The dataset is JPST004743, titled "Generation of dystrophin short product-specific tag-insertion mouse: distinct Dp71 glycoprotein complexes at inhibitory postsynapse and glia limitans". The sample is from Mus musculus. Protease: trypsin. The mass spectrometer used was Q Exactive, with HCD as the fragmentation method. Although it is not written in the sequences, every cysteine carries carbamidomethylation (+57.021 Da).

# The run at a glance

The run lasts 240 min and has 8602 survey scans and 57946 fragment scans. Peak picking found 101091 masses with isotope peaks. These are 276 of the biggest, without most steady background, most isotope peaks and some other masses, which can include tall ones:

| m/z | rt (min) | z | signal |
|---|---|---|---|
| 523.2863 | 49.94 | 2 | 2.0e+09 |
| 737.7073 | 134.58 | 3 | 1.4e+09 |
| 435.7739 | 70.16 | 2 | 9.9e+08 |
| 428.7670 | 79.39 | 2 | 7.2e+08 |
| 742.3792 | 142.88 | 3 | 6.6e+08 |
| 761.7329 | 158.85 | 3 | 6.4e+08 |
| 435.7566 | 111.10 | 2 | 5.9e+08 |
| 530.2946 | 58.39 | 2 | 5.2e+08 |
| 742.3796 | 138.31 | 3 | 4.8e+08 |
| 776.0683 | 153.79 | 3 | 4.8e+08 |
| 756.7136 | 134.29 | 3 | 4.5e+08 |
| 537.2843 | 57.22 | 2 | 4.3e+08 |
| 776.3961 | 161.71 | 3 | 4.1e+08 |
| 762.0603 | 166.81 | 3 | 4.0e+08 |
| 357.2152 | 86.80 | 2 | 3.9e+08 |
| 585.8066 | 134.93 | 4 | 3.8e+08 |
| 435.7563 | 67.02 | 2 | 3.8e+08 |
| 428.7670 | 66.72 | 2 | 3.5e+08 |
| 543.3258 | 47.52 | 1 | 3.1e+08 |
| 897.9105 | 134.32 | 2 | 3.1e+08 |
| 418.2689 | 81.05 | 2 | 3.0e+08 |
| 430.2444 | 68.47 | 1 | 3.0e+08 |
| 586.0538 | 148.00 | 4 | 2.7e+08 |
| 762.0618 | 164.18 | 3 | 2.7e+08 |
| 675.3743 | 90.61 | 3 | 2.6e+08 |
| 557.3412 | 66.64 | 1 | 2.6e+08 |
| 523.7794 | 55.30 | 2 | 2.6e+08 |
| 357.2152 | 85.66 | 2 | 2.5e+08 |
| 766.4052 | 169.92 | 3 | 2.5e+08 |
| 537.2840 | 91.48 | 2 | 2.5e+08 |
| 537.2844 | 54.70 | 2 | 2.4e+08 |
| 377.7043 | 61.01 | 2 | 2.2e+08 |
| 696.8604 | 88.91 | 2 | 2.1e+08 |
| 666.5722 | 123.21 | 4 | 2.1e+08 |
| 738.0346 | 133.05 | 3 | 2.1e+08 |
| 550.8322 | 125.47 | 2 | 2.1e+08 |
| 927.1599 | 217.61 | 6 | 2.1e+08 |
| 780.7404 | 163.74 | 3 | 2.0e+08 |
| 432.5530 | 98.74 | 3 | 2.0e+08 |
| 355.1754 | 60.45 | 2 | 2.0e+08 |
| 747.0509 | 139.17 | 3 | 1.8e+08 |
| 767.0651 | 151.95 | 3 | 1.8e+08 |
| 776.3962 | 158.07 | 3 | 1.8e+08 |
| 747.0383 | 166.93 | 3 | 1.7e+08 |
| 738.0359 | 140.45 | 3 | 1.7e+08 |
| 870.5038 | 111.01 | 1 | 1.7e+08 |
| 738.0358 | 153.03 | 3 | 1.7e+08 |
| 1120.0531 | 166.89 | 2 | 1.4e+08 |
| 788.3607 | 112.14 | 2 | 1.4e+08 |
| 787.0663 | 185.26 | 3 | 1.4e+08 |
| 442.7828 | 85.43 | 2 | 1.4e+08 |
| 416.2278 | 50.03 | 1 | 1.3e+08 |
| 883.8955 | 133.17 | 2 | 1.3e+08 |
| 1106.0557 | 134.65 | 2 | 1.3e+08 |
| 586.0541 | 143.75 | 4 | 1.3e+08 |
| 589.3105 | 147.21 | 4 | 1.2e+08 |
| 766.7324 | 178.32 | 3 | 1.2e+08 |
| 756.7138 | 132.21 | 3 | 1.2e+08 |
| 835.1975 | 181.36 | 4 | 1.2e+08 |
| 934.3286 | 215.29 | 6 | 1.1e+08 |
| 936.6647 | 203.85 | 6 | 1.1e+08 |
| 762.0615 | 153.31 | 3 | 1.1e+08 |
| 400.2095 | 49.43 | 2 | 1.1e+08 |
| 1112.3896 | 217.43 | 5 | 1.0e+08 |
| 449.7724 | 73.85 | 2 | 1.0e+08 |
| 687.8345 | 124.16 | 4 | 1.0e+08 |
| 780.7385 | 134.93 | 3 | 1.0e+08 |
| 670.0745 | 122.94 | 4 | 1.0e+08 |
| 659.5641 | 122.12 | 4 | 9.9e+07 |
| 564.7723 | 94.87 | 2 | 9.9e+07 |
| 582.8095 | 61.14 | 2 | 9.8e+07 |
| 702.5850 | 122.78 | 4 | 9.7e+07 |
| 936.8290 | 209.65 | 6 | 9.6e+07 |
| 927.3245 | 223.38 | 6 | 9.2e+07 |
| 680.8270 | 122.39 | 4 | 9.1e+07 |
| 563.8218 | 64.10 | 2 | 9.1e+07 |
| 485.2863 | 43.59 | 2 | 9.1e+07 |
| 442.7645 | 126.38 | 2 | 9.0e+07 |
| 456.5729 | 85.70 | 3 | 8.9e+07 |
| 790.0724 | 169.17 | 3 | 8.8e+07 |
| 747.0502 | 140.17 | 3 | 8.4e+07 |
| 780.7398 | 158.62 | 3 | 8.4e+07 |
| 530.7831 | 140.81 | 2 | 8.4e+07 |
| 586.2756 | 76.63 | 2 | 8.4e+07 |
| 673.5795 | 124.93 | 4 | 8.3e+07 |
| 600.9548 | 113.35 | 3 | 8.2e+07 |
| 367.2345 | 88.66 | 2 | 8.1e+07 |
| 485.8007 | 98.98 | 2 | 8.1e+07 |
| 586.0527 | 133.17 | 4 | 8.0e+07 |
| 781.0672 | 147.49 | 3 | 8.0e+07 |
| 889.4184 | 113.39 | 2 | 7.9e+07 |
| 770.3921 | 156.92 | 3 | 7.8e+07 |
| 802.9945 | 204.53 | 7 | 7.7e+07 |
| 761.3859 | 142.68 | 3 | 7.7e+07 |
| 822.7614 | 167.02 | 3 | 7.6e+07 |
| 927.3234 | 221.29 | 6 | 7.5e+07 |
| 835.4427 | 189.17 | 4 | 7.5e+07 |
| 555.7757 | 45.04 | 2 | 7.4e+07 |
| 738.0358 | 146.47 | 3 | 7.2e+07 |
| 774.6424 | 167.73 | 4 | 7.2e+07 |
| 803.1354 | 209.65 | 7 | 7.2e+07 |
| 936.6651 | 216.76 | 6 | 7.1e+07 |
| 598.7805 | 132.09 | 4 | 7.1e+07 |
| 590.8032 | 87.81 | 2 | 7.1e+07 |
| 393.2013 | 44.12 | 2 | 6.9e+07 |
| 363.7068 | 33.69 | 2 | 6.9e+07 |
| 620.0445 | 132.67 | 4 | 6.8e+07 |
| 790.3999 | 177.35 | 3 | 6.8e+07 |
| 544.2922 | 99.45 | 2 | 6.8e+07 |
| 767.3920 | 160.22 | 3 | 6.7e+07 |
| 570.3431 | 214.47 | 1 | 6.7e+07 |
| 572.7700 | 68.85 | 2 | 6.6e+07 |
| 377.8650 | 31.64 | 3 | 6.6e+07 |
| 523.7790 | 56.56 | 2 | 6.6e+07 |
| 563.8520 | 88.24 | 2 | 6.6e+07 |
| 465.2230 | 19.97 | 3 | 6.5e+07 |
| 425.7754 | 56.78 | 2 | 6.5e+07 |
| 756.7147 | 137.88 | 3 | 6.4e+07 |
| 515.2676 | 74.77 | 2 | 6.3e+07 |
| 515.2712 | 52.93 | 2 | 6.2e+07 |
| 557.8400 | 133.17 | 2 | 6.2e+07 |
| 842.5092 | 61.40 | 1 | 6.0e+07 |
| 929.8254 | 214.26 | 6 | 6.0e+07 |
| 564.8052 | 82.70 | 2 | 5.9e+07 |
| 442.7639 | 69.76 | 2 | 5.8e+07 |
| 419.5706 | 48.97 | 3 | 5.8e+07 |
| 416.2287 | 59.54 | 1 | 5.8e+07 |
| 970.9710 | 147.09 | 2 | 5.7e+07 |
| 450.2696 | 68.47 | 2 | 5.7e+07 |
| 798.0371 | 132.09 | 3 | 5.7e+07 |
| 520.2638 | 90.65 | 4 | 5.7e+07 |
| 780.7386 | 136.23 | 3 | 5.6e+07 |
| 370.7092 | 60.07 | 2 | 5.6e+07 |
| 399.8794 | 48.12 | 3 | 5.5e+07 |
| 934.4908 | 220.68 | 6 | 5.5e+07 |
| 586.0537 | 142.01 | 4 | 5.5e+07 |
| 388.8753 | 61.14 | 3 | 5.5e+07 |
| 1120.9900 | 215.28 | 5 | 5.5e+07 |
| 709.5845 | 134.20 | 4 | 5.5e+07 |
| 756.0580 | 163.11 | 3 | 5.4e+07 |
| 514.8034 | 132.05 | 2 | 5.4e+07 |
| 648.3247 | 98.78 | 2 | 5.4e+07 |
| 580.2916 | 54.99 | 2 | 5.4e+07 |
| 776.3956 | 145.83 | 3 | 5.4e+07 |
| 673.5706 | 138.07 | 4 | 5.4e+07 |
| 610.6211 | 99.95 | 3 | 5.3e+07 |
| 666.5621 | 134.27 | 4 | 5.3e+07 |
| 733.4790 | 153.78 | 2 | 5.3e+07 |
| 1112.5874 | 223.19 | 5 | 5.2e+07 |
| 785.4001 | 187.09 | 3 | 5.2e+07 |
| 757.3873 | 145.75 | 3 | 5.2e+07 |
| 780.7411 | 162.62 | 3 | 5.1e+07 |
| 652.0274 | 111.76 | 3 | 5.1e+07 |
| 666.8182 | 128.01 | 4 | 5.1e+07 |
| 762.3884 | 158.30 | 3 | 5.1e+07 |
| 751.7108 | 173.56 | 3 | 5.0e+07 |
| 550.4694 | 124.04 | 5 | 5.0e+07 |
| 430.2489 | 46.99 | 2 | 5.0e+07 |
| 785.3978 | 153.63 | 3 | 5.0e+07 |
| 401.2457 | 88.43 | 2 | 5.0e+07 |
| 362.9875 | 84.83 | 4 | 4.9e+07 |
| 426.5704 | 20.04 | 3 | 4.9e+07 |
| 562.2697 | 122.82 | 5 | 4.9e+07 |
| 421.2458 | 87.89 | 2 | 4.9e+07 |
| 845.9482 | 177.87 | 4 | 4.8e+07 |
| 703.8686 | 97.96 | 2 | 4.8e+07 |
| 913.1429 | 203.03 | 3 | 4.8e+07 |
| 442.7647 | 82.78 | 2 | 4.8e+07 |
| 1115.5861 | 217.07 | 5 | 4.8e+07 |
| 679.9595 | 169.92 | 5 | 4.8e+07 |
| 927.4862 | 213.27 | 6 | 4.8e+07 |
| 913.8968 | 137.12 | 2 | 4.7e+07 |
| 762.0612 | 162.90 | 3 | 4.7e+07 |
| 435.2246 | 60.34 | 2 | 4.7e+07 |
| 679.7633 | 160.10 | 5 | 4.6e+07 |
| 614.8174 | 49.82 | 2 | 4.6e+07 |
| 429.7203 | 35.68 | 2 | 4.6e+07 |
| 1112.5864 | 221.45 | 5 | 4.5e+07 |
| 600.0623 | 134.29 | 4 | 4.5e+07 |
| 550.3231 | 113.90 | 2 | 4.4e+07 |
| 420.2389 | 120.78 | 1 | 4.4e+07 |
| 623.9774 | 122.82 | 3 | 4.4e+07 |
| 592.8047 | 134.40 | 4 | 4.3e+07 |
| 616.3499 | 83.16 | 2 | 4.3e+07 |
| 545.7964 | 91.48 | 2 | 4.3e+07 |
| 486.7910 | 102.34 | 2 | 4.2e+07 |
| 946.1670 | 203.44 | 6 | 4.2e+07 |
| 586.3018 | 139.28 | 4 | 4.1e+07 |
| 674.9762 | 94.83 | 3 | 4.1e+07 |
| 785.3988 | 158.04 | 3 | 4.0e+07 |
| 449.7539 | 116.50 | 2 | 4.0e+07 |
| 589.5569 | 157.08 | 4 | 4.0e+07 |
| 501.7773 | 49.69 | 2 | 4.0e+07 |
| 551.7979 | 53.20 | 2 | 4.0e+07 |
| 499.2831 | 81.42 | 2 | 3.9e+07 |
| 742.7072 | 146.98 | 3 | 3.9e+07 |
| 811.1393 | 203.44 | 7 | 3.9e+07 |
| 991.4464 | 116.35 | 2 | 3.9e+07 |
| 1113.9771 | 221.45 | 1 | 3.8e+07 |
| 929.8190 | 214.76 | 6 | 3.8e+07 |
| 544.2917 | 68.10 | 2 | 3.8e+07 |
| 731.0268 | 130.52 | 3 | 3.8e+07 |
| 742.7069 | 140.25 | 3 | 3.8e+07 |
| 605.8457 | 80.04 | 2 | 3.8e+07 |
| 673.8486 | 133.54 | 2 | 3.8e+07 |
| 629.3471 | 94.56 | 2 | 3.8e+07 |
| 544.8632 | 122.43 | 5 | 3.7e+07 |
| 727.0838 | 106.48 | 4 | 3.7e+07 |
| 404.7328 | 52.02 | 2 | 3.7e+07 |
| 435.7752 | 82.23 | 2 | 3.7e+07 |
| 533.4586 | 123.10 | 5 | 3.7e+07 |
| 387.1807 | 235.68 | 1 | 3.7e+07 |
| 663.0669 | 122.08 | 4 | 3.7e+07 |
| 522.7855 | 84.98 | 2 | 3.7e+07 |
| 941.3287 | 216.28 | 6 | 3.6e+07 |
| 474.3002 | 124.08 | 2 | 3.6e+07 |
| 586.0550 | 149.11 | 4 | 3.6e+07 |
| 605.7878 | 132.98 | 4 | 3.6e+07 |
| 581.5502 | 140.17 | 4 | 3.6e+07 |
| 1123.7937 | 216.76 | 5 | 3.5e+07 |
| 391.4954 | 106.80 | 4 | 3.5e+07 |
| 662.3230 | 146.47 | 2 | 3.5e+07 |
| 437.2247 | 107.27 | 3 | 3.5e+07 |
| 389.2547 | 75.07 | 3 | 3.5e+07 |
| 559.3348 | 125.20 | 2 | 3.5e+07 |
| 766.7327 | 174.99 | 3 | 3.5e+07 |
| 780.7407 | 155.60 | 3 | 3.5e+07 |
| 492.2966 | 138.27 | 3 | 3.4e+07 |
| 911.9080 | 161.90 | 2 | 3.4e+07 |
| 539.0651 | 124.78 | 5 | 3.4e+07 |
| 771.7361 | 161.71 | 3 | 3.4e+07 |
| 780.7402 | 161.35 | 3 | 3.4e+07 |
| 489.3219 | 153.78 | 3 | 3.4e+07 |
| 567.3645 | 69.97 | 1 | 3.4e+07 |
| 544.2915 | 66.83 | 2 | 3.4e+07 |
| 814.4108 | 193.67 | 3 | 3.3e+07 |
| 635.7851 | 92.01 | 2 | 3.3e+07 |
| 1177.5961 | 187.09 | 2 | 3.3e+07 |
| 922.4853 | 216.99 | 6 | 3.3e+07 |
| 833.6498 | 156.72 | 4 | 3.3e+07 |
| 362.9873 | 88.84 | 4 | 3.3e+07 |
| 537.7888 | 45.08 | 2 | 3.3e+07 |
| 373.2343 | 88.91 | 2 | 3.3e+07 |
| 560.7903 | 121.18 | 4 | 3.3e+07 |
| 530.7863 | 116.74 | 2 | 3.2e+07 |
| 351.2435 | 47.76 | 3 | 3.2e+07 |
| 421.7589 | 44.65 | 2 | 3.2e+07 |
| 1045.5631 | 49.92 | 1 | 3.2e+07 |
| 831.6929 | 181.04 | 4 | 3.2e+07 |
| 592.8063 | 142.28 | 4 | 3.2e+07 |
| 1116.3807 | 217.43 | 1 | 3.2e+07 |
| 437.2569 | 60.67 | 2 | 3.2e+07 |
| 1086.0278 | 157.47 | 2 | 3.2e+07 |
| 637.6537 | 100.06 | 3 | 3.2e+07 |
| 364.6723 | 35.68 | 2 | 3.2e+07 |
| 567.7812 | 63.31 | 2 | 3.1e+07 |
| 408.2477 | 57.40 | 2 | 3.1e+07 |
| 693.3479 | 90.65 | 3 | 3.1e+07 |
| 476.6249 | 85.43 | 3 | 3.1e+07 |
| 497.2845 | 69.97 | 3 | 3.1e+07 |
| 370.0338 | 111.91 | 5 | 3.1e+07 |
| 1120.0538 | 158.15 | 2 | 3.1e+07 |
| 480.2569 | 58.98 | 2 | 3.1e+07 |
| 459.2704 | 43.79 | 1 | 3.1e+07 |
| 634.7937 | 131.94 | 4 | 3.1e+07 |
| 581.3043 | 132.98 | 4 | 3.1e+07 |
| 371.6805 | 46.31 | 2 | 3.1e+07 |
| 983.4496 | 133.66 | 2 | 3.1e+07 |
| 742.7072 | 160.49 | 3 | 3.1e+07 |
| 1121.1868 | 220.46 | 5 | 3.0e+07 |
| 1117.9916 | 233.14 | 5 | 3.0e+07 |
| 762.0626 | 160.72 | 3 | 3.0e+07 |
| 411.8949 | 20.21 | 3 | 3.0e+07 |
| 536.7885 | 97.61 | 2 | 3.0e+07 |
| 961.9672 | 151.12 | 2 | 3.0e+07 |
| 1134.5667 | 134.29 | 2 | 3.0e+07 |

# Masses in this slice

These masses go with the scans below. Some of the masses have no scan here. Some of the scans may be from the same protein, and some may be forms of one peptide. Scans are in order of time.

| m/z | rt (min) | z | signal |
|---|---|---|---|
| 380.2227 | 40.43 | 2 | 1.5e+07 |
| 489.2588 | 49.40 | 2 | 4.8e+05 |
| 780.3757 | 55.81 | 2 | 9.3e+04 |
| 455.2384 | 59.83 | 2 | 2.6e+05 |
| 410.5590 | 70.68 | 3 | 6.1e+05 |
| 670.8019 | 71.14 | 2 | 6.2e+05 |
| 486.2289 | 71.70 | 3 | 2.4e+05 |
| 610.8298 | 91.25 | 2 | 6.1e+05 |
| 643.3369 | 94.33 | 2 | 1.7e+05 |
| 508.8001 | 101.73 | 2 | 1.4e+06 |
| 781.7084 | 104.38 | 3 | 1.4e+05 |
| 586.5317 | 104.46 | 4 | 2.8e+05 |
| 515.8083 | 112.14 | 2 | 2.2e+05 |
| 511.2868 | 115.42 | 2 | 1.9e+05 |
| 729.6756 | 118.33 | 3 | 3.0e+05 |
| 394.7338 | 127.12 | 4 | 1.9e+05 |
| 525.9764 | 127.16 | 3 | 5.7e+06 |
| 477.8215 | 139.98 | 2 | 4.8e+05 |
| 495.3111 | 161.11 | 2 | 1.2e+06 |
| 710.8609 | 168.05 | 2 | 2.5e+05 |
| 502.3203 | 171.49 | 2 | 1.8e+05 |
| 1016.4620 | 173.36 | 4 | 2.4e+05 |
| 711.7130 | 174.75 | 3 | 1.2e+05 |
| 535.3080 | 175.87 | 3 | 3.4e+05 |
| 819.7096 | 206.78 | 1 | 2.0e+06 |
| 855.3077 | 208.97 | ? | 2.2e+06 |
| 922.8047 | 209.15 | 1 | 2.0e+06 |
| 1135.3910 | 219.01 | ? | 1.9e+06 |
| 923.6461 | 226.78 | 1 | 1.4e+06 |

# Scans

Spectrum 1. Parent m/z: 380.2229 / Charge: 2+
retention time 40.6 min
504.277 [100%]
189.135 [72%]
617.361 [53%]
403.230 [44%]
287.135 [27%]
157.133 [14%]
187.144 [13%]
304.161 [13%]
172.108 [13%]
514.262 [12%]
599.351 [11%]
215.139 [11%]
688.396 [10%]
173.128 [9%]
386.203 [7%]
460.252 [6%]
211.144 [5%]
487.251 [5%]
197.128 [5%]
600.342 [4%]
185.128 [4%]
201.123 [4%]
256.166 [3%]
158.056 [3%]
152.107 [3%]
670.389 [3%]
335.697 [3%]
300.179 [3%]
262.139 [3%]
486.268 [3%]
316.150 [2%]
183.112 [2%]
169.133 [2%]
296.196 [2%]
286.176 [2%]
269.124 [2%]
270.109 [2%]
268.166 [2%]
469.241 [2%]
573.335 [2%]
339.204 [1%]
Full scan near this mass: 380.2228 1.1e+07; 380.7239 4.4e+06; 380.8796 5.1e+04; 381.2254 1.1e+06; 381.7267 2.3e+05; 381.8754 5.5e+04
Candidate sequences:
1. AAITVQ[Deamidated]R | almost certain, 99%
Peak assignments: 157.133: internal AI-CO, 173.128: internal TV-CO, 183.112: internal TV-H2O, 185.128: internal AI, 187.144: internal IT-CO, 197.128: internal IT-H2O, 201.123: internal TV, 215.139: internal IT, 256.166: b3, 268.166: internal AIT-H2O, 286.176: internal AIT, 287.135: y2-NH3, 300.179: y5-H2O++, 304.161: y2, 335.697: y6-H2O++, 339.204: b4-H2O, 386.203: y3-NH3, 403.230: y3, 486.268: y4-H2O, 487.251: y4-NH3, 504.277: y4, 599.351: y5-H2O, 617.361: y5, 670.389: y6-H2O, 688.396: y6

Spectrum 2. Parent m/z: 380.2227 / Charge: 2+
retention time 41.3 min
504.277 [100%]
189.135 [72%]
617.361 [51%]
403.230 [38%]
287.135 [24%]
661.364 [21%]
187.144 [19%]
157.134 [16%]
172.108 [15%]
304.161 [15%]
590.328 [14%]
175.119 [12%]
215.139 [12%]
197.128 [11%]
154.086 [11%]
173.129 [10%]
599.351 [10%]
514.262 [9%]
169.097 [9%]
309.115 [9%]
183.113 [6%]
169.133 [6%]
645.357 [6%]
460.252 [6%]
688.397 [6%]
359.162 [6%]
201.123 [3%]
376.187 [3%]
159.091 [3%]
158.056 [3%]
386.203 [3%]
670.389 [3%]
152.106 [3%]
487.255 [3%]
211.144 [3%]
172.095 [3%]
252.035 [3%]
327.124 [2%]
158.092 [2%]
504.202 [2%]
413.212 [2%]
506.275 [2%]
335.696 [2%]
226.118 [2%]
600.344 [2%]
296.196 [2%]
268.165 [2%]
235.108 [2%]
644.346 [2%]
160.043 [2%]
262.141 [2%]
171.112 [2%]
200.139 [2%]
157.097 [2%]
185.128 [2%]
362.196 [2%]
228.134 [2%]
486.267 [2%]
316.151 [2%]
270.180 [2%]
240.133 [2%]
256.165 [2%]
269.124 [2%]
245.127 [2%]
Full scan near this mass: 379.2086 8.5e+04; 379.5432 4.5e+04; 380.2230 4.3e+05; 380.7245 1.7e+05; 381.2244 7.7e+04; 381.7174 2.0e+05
Same precursor as scan 1. Shared peaks include that scan's b3, y2, y3, y4, y5 and y6.
Candidate sequences:
1. AAITVQ[Deamidated]R | almost certain, 99%
Peak assignments: 157.134: internal AI-CO, 158.092: y1-NH3, 173.129: internal TV-CO, 175.119: y1, 183.113: internal TV-H2O, 185.128: internal AI, 187.144: internal IT-CO, 197.128: internal IT-H2O, 201.123: internal TV, 215.139: internal IT, 256.165: b3, 287.135: y2-NH3, 304.161: y2, 335.696: y6-H2O++, 386.203: y3-NH3, 403.230: y3, 486.267: y4-H2O, 487.255: y4-NH3, 504.277: y4, 599.351: y5-H2O, 617.361: y5, 670.389: y6-H2O, 688.397: y6

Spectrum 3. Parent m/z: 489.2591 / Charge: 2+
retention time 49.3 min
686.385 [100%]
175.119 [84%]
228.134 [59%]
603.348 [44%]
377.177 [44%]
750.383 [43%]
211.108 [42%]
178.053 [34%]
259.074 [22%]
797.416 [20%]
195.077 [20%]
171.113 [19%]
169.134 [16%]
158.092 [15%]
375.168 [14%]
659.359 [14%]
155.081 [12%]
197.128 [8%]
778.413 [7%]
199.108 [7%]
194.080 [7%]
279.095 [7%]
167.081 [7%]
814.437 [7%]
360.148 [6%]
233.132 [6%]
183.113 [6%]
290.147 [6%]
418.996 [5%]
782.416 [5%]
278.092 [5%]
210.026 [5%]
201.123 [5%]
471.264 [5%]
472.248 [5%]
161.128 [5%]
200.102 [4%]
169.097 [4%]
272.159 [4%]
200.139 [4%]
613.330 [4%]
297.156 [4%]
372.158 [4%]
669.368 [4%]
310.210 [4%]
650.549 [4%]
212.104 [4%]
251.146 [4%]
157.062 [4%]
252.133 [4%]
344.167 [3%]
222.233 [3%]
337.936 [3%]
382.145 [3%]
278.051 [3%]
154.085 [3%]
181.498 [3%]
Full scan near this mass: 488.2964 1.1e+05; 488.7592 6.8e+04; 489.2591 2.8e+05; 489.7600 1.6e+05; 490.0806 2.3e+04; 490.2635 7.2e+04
Candidate sequences:
1. VQM[Oxidation]LLSDR | almost certain, 98%
Peak assignments: 158.092: y1-NH3, 175.119: y1, 183.113: internal LS-H2O, 200.139: a2, 201.123: internal LS, 211.108: b2-NH3, 228.134: b2, 290.147: y2, 360.148: y3-NH3, 375.168: b3, 377.177: y3, 472.248: y4-H2O, 603.348: y5, 686.385: y6-CH4SO, 750.383: y6, 814.437: y7-CH4SO

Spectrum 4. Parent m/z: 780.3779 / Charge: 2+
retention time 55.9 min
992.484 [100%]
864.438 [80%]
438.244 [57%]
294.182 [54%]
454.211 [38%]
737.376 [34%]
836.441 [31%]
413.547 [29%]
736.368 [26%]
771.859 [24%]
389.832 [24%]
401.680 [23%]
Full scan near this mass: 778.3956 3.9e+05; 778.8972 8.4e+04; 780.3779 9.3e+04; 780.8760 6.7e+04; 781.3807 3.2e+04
Candidate sequences:
1. [Gln->pyro-Glu]-QAVRPSNQQNCFK | almost certain, 99%
Peak assignments: 294.182: y2, 438.244: b4, 454.211: y3, 736.368: b7, 771.859: p-NH3++, 864.438: b8, 992.484: b9

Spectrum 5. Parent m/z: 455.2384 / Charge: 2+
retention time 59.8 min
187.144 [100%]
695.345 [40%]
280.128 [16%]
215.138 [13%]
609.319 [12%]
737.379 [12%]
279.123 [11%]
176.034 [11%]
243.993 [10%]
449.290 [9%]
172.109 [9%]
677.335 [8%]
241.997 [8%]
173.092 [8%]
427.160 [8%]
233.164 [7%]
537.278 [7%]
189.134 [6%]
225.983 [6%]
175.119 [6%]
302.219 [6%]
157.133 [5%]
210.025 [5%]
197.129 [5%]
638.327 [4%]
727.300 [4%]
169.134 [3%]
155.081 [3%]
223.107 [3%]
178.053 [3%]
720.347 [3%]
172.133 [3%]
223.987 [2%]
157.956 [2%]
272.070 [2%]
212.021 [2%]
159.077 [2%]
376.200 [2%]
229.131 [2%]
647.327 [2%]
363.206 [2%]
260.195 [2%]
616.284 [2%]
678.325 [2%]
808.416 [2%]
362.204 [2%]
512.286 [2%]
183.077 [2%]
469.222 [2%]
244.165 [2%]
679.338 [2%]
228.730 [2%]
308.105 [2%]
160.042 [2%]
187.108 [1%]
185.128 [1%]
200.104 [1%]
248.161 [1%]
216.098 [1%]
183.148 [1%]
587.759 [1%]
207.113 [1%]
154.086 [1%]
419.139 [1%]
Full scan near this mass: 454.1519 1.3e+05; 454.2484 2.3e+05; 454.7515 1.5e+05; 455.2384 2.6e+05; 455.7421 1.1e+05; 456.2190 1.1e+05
Candidate sequences:
1. TAQCFLR[Methyl] | highly likely, 90%
Peak assignments: 155.081: b2-H2O, 172.109: y1-NH3, 173.092: b2, 189.134: y1, 302.219: y2, 449.290: y3, 609.319: y4, 720.347: y5-NH3, 737.379: y5, 808.416: y6

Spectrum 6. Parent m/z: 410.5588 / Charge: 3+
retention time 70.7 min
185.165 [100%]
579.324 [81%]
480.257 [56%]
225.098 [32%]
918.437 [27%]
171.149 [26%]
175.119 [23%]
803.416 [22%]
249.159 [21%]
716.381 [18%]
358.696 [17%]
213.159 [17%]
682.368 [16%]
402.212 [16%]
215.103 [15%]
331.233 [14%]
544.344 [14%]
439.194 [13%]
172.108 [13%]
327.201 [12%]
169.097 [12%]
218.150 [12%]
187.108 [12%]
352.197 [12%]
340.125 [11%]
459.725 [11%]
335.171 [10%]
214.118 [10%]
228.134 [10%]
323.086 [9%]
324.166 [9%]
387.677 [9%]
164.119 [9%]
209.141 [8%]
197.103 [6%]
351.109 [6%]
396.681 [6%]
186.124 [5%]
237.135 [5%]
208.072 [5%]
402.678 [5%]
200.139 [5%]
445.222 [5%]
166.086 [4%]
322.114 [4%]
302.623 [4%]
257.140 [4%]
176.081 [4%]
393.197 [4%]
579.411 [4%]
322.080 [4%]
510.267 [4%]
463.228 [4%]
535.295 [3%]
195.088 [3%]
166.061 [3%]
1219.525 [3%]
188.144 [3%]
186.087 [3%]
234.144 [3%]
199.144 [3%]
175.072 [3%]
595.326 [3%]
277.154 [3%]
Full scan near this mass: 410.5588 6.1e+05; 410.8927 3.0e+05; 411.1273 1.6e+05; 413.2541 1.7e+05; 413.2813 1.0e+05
Candidate sequences:
1. LVVDSHVQYR[Methyl] | more likely than not, 75%
Peak assignments: 171.149: internal VV-CO, 172.108: y1-NH3, 185.165: a2, 187.108: internal VD-CO, 197.103: internal SH-CO, 199.144: internal VV, 200.139: internal VQ-CO, 209.141: internal HV-CO, 213.159: b2, 215.103: internal VD, 225.098: internal SH, 228.134: internal VQ, 237.135: internal HV, 322.114: internal DSH-H2O, 324.166: internal SHV, 335.171: y2-NH3, 340.125: internal DSH, 352.197: y2, 358.696: y5++, 402.212: y6++, 439.194: internal VDSH, 459.725: y7++, 463.228: y3-NH3, 480.257: y3, 579.324: y4, 716.381: y5, 803.416: y6, 918.437: y7

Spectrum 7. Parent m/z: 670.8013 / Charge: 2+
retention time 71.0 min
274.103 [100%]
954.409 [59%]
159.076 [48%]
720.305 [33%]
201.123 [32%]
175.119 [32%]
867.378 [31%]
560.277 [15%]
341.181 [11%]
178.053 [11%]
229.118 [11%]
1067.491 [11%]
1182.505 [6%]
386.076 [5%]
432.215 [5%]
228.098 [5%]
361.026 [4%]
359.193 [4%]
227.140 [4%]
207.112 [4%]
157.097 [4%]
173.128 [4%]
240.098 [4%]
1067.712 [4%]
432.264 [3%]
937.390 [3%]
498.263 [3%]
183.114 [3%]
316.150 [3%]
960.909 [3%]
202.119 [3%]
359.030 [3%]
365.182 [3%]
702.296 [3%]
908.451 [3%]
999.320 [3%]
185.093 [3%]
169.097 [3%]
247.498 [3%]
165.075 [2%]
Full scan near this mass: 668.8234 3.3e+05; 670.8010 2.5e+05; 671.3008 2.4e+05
Candidate sequences:
1. SADLSFCQQER | almost certain, 99%
Peak assignments: 159.076: b2, 173.128: internal LS-CO, 175.119: y1, 183.114: internal LS-H2O, 201.123: internal LS, 229.118: internal DL, 274.103: b3, 316.150: internal DLS, 432.215: y3, 560.277: y4, 702.296: y5-H2O, 720.305: y5, 867.378: y6, 937.390: y7-NH3, 954.409: y7, 1067.491: y8, 1182.505: y9

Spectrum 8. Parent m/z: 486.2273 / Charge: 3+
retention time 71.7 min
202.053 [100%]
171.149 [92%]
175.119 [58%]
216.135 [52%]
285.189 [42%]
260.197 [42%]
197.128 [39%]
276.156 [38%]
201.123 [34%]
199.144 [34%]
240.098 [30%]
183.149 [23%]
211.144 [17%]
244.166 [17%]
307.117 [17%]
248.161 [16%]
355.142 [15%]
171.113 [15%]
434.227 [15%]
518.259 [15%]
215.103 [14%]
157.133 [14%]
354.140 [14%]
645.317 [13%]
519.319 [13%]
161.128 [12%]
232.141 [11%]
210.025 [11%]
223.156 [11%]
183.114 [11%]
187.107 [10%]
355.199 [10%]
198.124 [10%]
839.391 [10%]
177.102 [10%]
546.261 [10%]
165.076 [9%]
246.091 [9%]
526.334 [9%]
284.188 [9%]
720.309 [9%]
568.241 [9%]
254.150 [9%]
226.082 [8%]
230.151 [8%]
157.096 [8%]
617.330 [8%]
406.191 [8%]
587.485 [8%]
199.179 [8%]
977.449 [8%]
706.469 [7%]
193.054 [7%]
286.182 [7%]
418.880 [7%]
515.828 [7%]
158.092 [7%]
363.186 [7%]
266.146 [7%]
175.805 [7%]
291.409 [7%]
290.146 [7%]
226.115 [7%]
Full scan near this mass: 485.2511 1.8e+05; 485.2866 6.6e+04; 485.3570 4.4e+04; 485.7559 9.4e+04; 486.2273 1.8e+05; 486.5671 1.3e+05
Candidate sequences: no confident match

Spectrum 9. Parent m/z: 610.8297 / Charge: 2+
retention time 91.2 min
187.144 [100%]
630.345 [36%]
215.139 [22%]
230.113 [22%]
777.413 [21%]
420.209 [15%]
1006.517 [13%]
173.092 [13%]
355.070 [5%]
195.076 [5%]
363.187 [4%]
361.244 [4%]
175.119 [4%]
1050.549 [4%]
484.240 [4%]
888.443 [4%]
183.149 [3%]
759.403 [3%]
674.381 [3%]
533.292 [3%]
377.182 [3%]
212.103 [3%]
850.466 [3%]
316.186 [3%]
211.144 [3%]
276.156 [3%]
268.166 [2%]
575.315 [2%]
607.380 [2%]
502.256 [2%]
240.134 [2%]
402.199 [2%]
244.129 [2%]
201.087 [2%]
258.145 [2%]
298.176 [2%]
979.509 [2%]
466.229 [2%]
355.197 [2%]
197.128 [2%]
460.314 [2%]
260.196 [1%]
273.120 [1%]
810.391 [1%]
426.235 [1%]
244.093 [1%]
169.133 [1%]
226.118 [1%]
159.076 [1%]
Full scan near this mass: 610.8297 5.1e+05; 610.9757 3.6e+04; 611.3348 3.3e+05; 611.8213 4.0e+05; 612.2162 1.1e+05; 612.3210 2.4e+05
Candidate sequences:
1. TITQFPIGSEK | almost certain, 99%
Peak assignments: 183.149: internal PI-CO, 187.144: a2, 197.128: b2-H2O, 211.144: internal PI, 212.103: internal TQ-H2O, 215.139: b2, 230.113: internal TQ, 258.145: y2-H2O, 268.166: internal PIG, 276.156: y2, 298.176: b3-H2O, 316.186: b3, 355.197: internal PIGS, 363.187: y3, 377.182: internal TQF, 402.199: y4-H2O, 420.209: y4, 426.235: b4-H2O, 484.240: internal PIGSE, 533.292: y5, 630.345: y6, 759.403: y7-H2O, 777.413: y7, 888.443: y8-NH3, 1006.517: y9

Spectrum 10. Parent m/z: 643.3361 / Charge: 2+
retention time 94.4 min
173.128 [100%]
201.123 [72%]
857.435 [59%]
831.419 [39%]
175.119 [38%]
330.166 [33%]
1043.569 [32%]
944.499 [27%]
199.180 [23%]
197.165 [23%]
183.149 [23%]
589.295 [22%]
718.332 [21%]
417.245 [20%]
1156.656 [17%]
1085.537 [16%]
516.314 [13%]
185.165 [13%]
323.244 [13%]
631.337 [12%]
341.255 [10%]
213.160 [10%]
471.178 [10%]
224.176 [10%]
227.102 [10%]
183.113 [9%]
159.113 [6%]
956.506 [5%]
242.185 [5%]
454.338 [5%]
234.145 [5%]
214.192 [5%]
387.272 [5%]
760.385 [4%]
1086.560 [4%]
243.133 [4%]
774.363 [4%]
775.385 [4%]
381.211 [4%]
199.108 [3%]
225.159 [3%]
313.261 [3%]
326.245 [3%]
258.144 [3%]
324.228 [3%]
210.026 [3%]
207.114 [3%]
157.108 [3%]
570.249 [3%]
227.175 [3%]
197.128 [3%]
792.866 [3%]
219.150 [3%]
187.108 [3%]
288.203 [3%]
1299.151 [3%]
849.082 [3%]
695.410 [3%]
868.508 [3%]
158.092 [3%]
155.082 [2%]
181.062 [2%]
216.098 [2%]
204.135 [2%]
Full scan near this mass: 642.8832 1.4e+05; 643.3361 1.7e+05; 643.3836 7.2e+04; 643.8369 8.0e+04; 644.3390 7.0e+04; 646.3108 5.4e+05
Candidate sequences: unidentified

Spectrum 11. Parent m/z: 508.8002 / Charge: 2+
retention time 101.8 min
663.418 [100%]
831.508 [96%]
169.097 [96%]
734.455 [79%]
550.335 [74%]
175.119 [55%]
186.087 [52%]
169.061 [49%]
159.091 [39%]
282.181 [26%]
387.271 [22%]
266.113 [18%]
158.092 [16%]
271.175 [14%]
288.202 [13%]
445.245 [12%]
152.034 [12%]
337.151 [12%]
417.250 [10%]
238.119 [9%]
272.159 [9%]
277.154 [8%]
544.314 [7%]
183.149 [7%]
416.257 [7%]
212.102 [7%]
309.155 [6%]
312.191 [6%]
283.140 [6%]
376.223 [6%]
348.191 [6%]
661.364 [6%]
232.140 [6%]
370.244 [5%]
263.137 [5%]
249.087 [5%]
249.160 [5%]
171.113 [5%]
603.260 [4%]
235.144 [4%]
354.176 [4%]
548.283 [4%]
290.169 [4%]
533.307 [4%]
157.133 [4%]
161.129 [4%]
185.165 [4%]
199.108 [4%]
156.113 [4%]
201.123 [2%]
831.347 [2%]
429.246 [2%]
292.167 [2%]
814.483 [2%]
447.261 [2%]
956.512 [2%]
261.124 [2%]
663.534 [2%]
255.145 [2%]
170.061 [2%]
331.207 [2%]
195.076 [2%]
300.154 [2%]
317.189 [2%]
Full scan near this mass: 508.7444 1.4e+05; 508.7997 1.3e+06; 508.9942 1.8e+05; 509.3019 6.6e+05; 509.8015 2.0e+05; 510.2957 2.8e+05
Candidate sequences:
1. ANPALYVLR | almost certain, 99%
Peak assignments: 158.092: a2, 169.061: b2-NH3, 169.097: internal PA, 175.119: y1, 186.087: b2, 212.102: internal NP, 235.144: internal YV-CO, 249.160: internal LY-CO, 255.145: a3, 263.137: internal YV, 266.113: b3-NH3, 271.175: y2-NH3, 277.154: internal LY, 282.181: internal PAL, 283.140: b3, 288.202: y2, 337.151: b4-NH3, 348.191: internal ALY, 354.176: b4, 370.244: y3-NH3, 376.223: internal LYV, 387.271: y3, 416.257: y7++, 445.245: internal PALY, 447.261: internal ALYV, 533.307: y4-NH3, 544.314: internal PALYV, 550.335: y4, 663.418: y5, 734.455: y6, 814.483: y7-NH3, 831.508: y7

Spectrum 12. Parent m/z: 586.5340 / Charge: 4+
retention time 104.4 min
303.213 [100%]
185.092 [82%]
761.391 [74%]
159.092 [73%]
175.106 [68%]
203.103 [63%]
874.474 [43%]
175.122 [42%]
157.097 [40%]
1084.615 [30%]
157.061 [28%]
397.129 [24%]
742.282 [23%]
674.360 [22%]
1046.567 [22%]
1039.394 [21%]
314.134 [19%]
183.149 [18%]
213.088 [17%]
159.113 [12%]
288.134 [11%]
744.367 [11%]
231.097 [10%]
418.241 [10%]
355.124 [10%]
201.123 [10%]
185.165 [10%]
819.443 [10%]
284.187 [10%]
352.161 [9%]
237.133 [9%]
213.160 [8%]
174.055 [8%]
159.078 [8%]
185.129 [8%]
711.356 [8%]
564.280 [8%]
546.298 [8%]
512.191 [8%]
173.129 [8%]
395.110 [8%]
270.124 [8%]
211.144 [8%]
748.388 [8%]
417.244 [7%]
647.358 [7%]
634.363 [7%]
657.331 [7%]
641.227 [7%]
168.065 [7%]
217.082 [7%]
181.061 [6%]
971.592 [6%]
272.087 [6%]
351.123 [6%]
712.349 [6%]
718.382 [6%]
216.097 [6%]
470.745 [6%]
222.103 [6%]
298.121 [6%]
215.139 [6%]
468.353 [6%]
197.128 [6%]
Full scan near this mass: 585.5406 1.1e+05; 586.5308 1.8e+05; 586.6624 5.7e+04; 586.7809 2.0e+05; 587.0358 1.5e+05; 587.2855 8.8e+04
Candidate sequences:
1. TTEWTECHVDPLLSQQDKR | almost certain, 99%
Peak assignments: 159.092: imm. W, 173.129: internal LS-CO, 175.106: a2, 175.122: y1, 183.149: internal PL-CO, 185.092: b2-H2O, 201.123: internal LS, 203.103: b2, 211.144: internal PL, 213.088: internal DP, 216.097: internal SQ, 231.097: internal TE, 237.133: internal HV, 270.124: internal WT-H2O, 288.134: internal WT, 303.213: y2, 314.134: b3-H2O, 352.161: internal HVD, 418.241: y3, 512.191: internal CHVD, 546.298: y4, 657.331: y5-NH3, 674.360: y5, 718.382: y12++, 744.367: y6-NH3, 761.391: y6, 874.474: y7, 1084.615: y9

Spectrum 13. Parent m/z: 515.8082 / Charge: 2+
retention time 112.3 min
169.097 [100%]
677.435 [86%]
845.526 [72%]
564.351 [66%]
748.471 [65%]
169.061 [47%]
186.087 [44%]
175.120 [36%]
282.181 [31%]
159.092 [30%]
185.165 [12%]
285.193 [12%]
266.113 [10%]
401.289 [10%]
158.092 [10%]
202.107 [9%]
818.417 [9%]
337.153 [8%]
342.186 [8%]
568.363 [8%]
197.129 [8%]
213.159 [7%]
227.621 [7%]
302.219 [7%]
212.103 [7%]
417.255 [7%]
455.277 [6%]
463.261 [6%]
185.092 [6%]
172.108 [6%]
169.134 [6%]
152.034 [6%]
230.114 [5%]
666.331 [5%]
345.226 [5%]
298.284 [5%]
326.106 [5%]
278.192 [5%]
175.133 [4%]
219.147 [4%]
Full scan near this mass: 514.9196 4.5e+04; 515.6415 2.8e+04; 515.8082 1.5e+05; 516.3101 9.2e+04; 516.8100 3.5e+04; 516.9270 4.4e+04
Relative to scan 11, this peptide measures about 14.02 Da heavier. Shared peaks include scan 11's b2. Shifted by that mass: scan 11's y2 to 302.219, y3 to 401.289, y4 to 564.351, y5 to 677.435, y6 to 748.471.
Candidate sequences:
1. ANPALYVLR[Methyl] | more likely than not, 65%
Peak assignments: 158.092: a2, 169.061: b2-NH3, 169.097: internal PA, 172.108: y1-NH3, 185.165: internal VL-CO, 186.087: b2, 212.103: internal NP, 213.159: internal VL, 266.113: b3-NH3, 282.181: internal PAL, 285.193: y2-NH3, 302.219: y2, 337.153: b4-NH3, 401.289: y3, 564.351: y4, 677.435: y5, 748.471: y6, 845.526: y7

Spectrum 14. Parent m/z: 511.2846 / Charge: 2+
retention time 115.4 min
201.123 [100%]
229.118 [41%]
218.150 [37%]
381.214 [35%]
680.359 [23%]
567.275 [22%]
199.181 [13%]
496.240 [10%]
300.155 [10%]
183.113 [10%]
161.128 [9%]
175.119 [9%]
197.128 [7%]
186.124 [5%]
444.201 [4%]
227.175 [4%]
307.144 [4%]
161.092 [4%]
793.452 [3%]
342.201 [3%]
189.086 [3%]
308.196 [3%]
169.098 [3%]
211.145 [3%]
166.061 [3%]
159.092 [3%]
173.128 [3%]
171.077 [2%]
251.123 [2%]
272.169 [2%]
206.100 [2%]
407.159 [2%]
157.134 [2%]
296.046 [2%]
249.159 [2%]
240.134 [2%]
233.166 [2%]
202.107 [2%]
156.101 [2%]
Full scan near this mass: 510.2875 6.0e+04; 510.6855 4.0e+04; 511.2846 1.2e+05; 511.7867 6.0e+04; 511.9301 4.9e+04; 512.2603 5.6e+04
Candidate sequences: no confident match

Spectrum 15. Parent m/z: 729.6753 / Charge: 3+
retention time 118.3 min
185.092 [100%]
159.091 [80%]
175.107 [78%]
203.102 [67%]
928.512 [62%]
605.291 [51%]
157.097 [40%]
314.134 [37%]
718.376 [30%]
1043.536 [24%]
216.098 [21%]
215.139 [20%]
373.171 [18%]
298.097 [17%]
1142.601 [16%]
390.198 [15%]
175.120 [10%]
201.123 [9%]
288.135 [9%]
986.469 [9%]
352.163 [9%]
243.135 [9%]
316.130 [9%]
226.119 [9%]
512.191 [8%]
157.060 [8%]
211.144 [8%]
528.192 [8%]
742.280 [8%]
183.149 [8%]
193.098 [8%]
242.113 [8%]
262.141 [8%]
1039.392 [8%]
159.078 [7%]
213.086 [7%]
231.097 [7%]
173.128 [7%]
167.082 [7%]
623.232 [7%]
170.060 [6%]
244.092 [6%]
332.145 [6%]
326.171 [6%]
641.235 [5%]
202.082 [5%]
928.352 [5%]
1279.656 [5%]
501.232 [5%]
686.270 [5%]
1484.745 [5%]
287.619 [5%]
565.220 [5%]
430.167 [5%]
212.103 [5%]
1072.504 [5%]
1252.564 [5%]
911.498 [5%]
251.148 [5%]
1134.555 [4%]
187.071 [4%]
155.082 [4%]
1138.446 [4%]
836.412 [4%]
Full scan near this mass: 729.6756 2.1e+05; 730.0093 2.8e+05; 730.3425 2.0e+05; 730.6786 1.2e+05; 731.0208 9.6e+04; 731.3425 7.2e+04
Against scan 12, the neutral mass is about 156.10 Da lighter. Recurring here: scan 12's b2. Moved by the same mass: scan 12's y3 to 262.141 (y2 here), y4 to 390.198 (y3 here), y6 to 605.291 (y5 here), y7 to 718.376 (y6 here), y9 to 928.512 (y8 here).
Candidate sequences:
1. TTEWTECHVDPLLSQQDK | almost certain, 99%
Peak assignments: 159.091: imm. W, 173.128: internal LS-CO, 175.107: a2, 183.149: internal PL-CO, 185.092: b2-H2O, 201.123: internal LS, 203.102: b2, 211.144: internal PL, 213.086: internal DP, 216.098: internal SQ, 231.097: internal TE, 244.092: internal QD, 262.141: y2, 288.135: internal WT, 298.097: internal CH, 314.134: b3-H2O, 316.130: internal EW, 326.171: internal DPL, 332.145: b3, 352.163: internal HVD, 373.171: y3-NH3, 390.198: y3, 501.232: y4-NH3, 512.191: internal CHVD, 605.291: y5, 718.376: y6, 911.498: y8-NH3, 928.512: y8, 1043.536: y9, 1142.601: y10, 1279.656: y11

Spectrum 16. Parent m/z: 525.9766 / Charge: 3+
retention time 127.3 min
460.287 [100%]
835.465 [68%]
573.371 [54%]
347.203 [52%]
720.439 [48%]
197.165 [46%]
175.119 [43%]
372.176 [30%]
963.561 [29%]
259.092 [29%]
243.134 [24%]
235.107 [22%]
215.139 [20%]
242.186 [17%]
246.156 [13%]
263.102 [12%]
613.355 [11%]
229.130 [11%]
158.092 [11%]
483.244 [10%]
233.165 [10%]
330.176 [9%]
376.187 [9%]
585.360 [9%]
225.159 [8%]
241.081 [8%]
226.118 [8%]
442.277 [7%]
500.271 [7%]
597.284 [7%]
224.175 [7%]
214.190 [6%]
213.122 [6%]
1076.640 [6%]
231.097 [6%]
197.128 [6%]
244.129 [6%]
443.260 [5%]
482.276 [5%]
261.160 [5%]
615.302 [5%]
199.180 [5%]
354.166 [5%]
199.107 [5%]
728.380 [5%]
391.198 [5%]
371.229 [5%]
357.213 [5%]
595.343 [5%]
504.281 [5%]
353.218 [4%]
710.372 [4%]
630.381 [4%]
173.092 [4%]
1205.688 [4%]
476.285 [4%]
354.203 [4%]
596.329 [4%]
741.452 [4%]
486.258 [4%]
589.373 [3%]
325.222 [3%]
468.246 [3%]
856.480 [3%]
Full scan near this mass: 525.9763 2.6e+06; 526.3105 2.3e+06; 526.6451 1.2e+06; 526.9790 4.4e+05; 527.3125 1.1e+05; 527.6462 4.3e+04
Candidate sequences:
1. KIEEIKDFLLTAR | almost certain, 99%
Peak assignments: 158.092: y1-NH3, 173.092: internal TA, 175.119: y1, 197.128: internal LT-H2O, 214.190: a2, 215.139: internal LT, 224.175: b2-H2O, 225.159: b2-NH3, 229.130: y2-NH3, 231.097: internal EE-CO, 233.165: internal FL-CO, 235.107: internal DF-CO, 241.081: internal EE-H2O, 242.186: b2, 243.134: internal IE, 244.129: internal KD, 246.156: y2, 259.092: internal EE, 261.160: internal FL, 263.102: internal DF, 330.176: y3-NH3, 347.203: y3, 353.218: b3-H2O, 354.166: internal IEE-H2O, 354.203: b3-NH3, 357.213: internal IKD, 371.229: b3, 372.176: internal IEE, 376.187: internal DFL, 391.198: internal KDF, 442.277: y4-H2O, 443.260: y4-NH3, 460.287: y4, 483.244: b4-NH3, 486.258: internal EIKD, 500.271: b4, 504.281: internal IKDF, 573.371: y5, 585.360: a5, 595.343: b5-H2O, 596.329: b5-NH3, 613.355: b5, 720.439: y6, 741.452: b6, 835.465: y7, 856.480: b7, 963.561: y8, 1076.640: y9, 1205.688: y10

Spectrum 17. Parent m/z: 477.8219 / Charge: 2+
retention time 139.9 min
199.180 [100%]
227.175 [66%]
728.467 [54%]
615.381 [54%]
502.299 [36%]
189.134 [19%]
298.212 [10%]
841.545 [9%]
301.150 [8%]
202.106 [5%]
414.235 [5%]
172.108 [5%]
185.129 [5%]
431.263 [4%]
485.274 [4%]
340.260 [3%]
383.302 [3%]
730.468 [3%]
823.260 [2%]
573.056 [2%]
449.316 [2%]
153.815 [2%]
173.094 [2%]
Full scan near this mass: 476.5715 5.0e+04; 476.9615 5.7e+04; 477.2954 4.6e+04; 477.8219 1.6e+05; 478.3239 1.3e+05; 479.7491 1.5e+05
Candidate sequences:
1. LLILALER[Methyl] | highly likely, 90%
Peak assignments: 172.108: y1-NH3, 185.129: internal LA, 189.134: y1, 199.180: a2, 227.175: b2, 298.212: internal ILA, 301.150: y2-NH3, 340.260: b3, 414.235: y3-NH3, 431.263: y3, 485.274: y4-NH3, 502.299: y4, 615.381: y5, 728.467: y6, 841.545: y7

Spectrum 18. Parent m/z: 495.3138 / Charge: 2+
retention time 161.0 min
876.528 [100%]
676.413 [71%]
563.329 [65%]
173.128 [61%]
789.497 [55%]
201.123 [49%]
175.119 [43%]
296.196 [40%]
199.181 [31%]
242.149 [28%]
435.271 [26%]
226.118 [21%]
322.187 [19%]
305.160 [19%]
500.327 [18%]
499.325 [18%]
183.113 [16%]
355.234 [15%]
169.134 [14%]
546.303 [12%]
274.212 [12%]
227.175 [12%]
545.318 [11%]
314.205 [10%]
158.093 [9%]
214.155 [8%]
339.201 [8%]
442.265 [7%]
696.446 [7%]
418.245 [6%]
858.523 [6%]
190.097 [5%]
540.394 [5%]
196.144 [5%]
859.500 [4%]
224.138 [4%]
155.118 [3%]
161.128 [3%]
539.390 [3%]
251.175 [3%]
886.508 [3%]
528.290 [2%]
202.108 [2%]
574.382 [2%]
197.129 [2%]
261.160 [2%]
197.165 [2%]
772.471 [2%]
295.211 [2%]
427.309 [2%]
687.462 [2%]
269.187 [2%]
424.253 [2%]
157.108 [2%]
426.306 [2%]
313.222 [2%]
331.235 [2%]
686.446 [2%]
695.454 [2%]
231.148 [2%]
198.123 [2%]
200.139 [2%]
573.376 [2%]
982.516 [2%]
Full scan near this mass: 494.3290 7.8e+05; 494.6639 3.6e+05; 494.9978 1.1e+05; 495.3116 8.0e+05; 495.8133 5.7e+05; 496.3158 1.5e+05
Candidate sequences:
1. ISLIQIFR | almost certain, 99%
Peak assignments: 157.108: y1-H2O, 158.093: y1-NH3, 173.128: a2, 175.119: y1, 183.113: b2-H2O, 199.181: internal LI-CO, 201.123: b2, 214.155: internal IQ-CO, 227.175: internal LI, 242.149: internal IQ, 261.160: internal IF, 296.196: b3-H2O, 305.160: y2-NH3, 314.205: b3, 322.187: y2, 355.234: internal LIQ, 418.245: y3-NH3, 435.271: y3, 442.265: internal SLIQ, 545.318: y4-H2O, 546.303: y4-NH3, 563.329: y4, 676.413: y5, 772.471: y6-NH3, 789.497: y6, 858.523: y7-H2O, 859.500: y7-NH3, 876.528: y7

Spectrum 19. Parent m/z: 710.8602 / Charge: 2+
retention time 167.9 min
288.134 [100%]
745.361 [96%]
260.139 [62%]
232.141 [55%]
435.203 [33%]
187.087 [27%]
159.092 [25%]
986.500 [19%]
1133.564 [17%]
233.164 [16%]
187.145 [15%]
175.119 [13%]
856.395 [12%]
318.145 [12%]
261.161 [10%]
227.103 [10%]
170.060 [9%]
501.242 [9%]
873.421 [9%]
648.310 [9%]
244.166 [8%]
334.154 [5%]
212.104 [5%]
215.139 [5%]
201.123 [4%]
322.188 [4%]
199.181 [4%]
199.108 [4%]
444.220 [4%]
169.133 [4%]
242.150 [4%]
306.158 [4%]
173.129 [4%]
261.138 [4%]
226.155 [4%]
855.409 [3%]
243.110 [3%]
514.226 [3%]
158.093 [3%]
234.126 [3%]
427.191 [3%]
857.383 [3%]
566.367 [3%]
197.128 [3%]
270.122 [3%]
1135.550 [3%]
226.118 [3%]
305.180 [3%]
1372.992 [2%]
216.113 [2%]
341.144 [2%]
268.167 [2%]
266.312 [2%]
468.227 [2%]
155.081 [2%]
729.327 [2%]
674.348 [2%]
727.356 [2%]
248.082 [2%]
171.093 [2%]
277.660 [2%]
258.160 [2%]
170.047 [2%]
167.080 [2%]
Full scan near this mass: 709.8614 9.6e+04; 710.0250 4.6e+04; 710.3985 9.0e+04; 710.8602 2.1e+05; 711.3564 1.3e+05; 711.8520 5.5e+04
Candidate sequences:
1. TWFLQPFGPDGR | highly likely, 90%
Peak assignments: 155.081: internal GP, 158.093: y1-NH3, 159.092: imm. W, 175.119: y1, 226.118: internal QP, 232.141: y2, 233.164: internal FL-CO, 242.150: internal LQ, 260.139: a2, 261.161: internal FL, 270.122: b2-H2O, 288.134: b2, 306.158: internal WF-CO, 334.154: internal WF, 427.191: y4-NH3, 435.203: b3, 444.220: y4, 501.242: y5, 514.226: internal PFGPD, 648.310: y6, 727.356: y7-H2O, 745.361: y7, 855.409: y8-H2O, 856.395: y8-NH3, 873.421: y8, 986.500: y9, 1133.564: y10

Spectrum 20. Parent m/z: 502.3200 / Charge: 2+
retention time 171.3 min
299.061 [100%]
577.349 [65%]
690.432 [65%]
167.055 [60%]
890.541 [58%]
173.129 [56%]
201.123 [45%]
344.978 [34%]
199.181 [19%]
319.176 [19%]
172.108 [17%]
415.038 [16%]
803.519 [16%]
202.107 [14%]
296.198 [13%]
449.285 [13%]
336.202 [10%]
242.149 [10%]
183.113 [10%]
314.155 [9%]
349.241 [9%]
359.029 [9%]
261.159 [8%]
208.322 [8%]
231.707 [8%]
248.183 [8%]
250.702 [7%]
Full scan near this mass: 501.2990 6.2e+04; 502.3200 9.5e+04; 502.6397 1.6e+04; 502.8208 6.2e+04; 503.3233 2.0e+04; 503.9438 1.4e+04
Relative to scan 18, this peptide measures about 14.01 Da heavier. The peaks in common include that scan's b2. Moved by the same mass: that scan's y2 to 336.202, y3 to 449.285, y4 to 577.349, y5 to 690.432, y6 to 803.519.
Candidate sequences:
1. ISLIQIFR[Methyl] | highly likely, 90%
Peak assignments: 172.108: y1-NH3, 173.129: a2, 183.113: b2-H2O, 201.123: b2, 242.149: internal IQ, 261.159: internal IF, 296.198: b3-H2O, 319.176: y2-NH3, 336.202: y2, 449.285: y3, 577.349: y4, 690.432: y5, 803.519: y6, 890.541: y7

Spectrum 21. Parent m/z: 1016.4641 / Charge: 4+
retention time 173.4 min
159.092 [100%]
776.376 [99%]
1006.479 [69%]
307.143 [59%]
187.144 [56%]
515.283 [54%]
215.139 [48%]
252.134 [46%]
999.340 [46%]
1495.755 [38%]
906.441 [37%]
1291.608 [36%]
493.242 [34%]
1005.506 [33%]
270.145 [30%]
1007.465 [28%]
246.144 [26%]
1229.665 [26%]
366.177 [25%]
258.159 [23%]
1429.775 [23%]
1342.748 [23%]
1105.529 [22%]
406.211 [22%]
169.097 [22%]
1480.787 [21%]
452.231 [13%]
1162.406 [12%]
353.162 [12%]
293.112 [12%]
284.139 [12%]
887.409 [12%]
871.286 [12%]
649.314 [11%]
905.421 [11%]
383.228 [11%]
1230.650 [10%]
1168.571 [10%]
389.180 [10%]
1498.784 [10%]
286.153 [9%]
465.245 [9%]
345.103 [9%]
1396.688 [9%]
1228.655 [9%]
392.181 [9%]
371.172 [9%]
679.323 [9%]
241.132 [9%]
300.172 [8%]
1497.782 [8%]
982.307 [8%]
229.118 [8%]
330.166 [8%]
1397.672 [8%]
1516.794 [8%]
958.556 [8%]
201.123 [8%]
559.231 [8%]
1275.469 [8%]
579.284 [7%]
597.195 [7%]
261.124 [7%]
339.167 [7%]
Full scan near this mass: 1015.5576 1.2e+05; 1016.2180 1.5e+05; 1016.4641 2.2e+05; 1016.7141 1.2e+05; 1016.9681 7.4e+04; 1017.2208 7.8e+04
Candidate sequences:
1. LDHVNQAQVYEVVPCHSDCN[Deamidated]QYIWVTEPWSVCK as its M+1 isotope | about even, 55%
2. LDHVNQAQVYEVVPCHSDCNQYIWVTEPWSVCK as its M+2 isotope | less likely, 20%
3. LDHVNQAQVYEVVPCHSDCNQ[Deamidated]YIWVTEPWSVCK as its M+1 isotope | less likely, 15%
The 1 Da shift has two readings: isotope or deamidation.
Peak assignments (first sequence): 159.092: imm. W, 201.123: a2, 229.118: b2, 258.159: internal WV-CO, 284.139: internal PW, 286.153: internal WV, 293.112: internal YE, 300.172: internal IW, 307.143: y2, 330.166: internal VTE, 353.162: internal PWS-H2O, 366.177: b3, 371.172: internal PWS, 389.180: y3-NH3, 392.181: internal VYE, 406.211: y3, 465.245: b4, 493.242: y4, 579.284: b5, 649.314: b11++, 679.323: y5, 776.376: y6, 887.409: y7-H2O, 905.421: y7, 906.441: b8, 1005.506: b9, 1105.529: y9, 1168.571: b10, 1291.608: y10, 1396.688: b12, 1495.755: b13

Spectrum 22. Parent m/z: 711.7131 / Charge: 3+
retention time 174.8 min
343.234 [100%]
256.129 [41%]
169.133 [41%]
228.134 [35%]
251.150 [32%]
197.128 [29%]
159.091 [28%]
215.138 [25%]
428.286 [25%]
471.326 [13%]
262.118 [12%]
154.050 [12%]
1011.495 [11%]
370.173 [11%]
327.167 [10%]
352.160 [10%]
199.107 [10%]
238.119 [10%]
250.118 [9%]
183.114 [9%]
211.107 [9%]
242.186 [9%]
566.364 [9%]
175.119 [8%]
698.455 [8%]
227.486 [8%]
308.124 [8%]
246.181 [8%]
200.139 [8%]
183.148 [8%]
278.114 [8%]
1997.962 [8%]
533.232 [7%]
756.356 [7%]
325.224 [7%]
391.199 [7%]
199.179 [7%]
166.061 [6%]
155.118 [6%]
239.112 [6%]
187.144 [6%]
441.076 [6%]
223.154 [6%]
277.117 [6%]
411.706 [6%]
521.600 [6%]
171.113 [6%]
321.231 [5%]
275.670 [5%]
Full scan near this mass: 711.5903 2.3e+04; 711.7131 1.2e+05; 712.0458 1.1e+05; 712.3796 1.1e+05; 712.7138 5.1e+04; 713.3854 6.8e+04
Candidate sequences:
1. [Formyl]-NLNYLHLDYNFNLKPVK | more likely than not, 65%
Peak assignments: 228.134: a2, 238.119: b2-H2O, 246.181: y2, 256.129: b2, 325.224: y3-H2O, 343.234: y3, 352.160: b3-H2O, 370.173: b3, 391.199: internal LNY, 471.326: y4, 533.232: b4, 698.455: y6, 1011.495: b8

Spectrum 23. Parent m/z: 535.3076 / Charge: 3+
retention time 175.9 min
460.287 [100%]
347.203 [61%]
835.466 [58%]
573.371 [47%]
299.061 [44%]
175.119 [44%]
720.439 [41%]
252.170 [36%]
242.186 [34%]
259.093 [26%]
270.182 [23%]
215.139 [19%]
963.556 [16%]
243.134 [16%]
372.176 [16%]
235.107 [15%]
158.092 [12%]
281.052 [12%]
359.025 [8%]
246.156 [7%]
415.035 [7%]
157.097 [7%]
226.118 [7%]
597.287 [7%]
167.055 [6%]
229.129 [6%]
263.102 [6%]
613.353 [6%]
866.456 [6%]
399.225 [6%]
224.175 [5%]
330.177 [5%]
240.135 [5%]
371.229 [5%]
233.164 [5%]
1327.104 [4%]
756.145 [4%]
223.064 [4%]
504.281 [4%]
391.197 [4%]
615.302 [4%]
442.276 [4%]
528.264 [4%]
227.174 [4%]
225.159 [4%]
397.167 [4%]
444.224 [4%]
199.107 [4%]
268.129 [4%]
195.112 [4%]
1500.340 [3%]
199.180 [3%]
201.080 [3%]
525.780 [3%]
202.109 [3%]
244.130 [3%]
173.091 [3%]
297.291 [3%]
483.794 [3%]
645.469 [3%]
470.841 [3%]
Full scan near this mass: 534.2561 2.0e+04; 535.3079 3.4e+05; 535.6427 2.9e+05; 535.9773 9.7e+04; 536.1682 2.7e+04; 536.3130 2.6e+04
Compared with scan 16, the neutral mass is about 27.99 Da heavier. Recurring here: that scan's y1, y2, y3, y4, y5, y6, y7 and y8. Shifted by that mass: that scan's b2 to 270.182, b3 to 399.225, b4 to 528.264.
Candidate sequences:
1. [Formyl]-KIEEIKDFLLTAR | highly likely, 85%
Peak assignments: 157.097: b1, 158.092: y1-NH3, 173.091: internal TA, 175.119: y1, 199.180: internal LL-CO, 215.139: internal LT, 227.174: internal LL, 229.129: y2-NH3, 235.107: internal DF-CO, 242.186: a2, 243.134: internal IE, 244.130: internal KD, 246.156: y2, 252.170: b2-H2O, 259.093: internal EE, 263.102: internal DF, 270.182: b2, 330.177: y3-NH3, 347.203: y3, 371.229: a3, 372.176: internal IEE, 391.197: internal KDF, 399.225: b3, 442.276: y4-H2O, 460.287: y4, 504.281: internal IKDF, 528.264: b4, 573.371: y5, 720.439: y6, 835.466: y7, 866.456: b7-H2O, 963.556: y8

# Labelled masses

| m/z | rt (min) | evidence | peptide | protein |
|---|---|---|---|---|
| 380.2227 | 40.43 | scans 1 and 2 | AAITVQ[Deamidated]R | Myo5a (or a close relative) |
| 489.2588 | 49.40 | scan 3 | VQM[Oxidation]LLSDR | Prpf8 |
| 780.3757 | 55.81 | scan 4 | [Gln->pyro-Glu]-QAVRPSNQQNCFK | Thsd7a |
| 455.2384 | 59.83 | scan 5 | TAQCFLR[Methyl] | Prpf8 |
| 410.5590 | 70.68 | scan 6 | LVVDSHVQYR[Methyl] (uncertain) | Prpf8, if the peptide is right |
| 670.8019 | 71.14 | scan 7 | SADLSFCQQER | Thsd7a |
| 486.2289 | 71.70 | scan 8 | not assigned | - |
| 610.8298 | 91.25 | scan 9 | TITQFPIGSEK | Thsd7a |
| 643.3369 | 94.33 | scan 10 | not assigned | - |
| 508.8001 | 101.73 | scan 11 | ANPALYVLR | Prpf8 |
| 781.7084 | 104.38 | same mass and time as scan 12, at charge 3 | TTEWTECHVDPLLSQQDKR | Thsd7a |
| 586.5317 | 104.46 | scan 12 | TTEWTECHVDPLLSQQDKR | Thsd7a |
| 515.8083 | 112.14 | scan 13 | ANPALYVLR[Methyl] (uncertain) | Prpf8, if the peptide is right |
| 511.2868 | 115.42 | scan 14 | not assigned | - |
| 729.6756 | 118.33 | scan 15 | TTEWTECHVDPLLSQQDK | Thsd7a |
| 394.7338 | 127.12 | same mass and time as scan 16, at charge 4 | KIEEIKDFLLTAR | Rpl38 |
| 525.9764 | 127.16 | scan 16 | KIEEIKDFLLTAR | Rpl38 |
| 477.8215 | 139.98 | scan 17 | LLILALER[Methyl] | Prpf8 |
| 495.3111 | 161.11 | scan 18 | ISLIQIFR | Prpf8 |
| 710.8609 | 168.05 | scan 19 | TWFLQPFGPDGR | Thsd7a |
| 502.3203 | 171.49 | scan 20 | ISLIQIFR[Methyl] | Prpf8 |
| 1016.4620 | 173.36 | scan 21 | LDHVNQAQVYEVVPCHSDCN[Deamidated]QYIWVTEPWSVCK as its M+1 isotope (uncertain) | Thsd7a |
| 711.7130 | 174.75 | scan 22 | [Formyl]-NLNYLHLDYNFNLKPVK (uncertain) | Prpf8, if the peptide is right |
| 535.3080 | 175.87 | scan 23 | [Formyl]-KIEEIKDFLLTAR | Rpl38 |
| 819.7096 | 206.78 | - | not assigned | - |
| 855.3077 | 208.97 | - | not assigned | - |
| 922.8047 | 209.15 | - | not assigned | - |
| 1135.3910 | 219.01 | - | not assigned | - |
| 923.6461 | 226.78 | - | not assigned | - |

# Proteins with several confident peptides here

- Scans 3, 5, 11, 17, 18 and 20: 5 peptides of Pre-mRNA-processing-splicing factor 8 (Prpf8, Q99PV0). These scans cover residues 838-845, 1225-1231, 1571-1578, 1736-1744 and 2259-2266 of its 2335 residues. Scans 6, 13 and 22 may belong here too.
- Scans 4, 7, 9, 12, 15, 19 and 21: 7 peptides of Thrombospondin type-1 domain-containing protein 7A (Thsd7a, Q69ZU6). These scans cover residues 90-102, 326-336, 380-390, 418-436, 1065-1097 and 1580-1591 of its 1645 residues.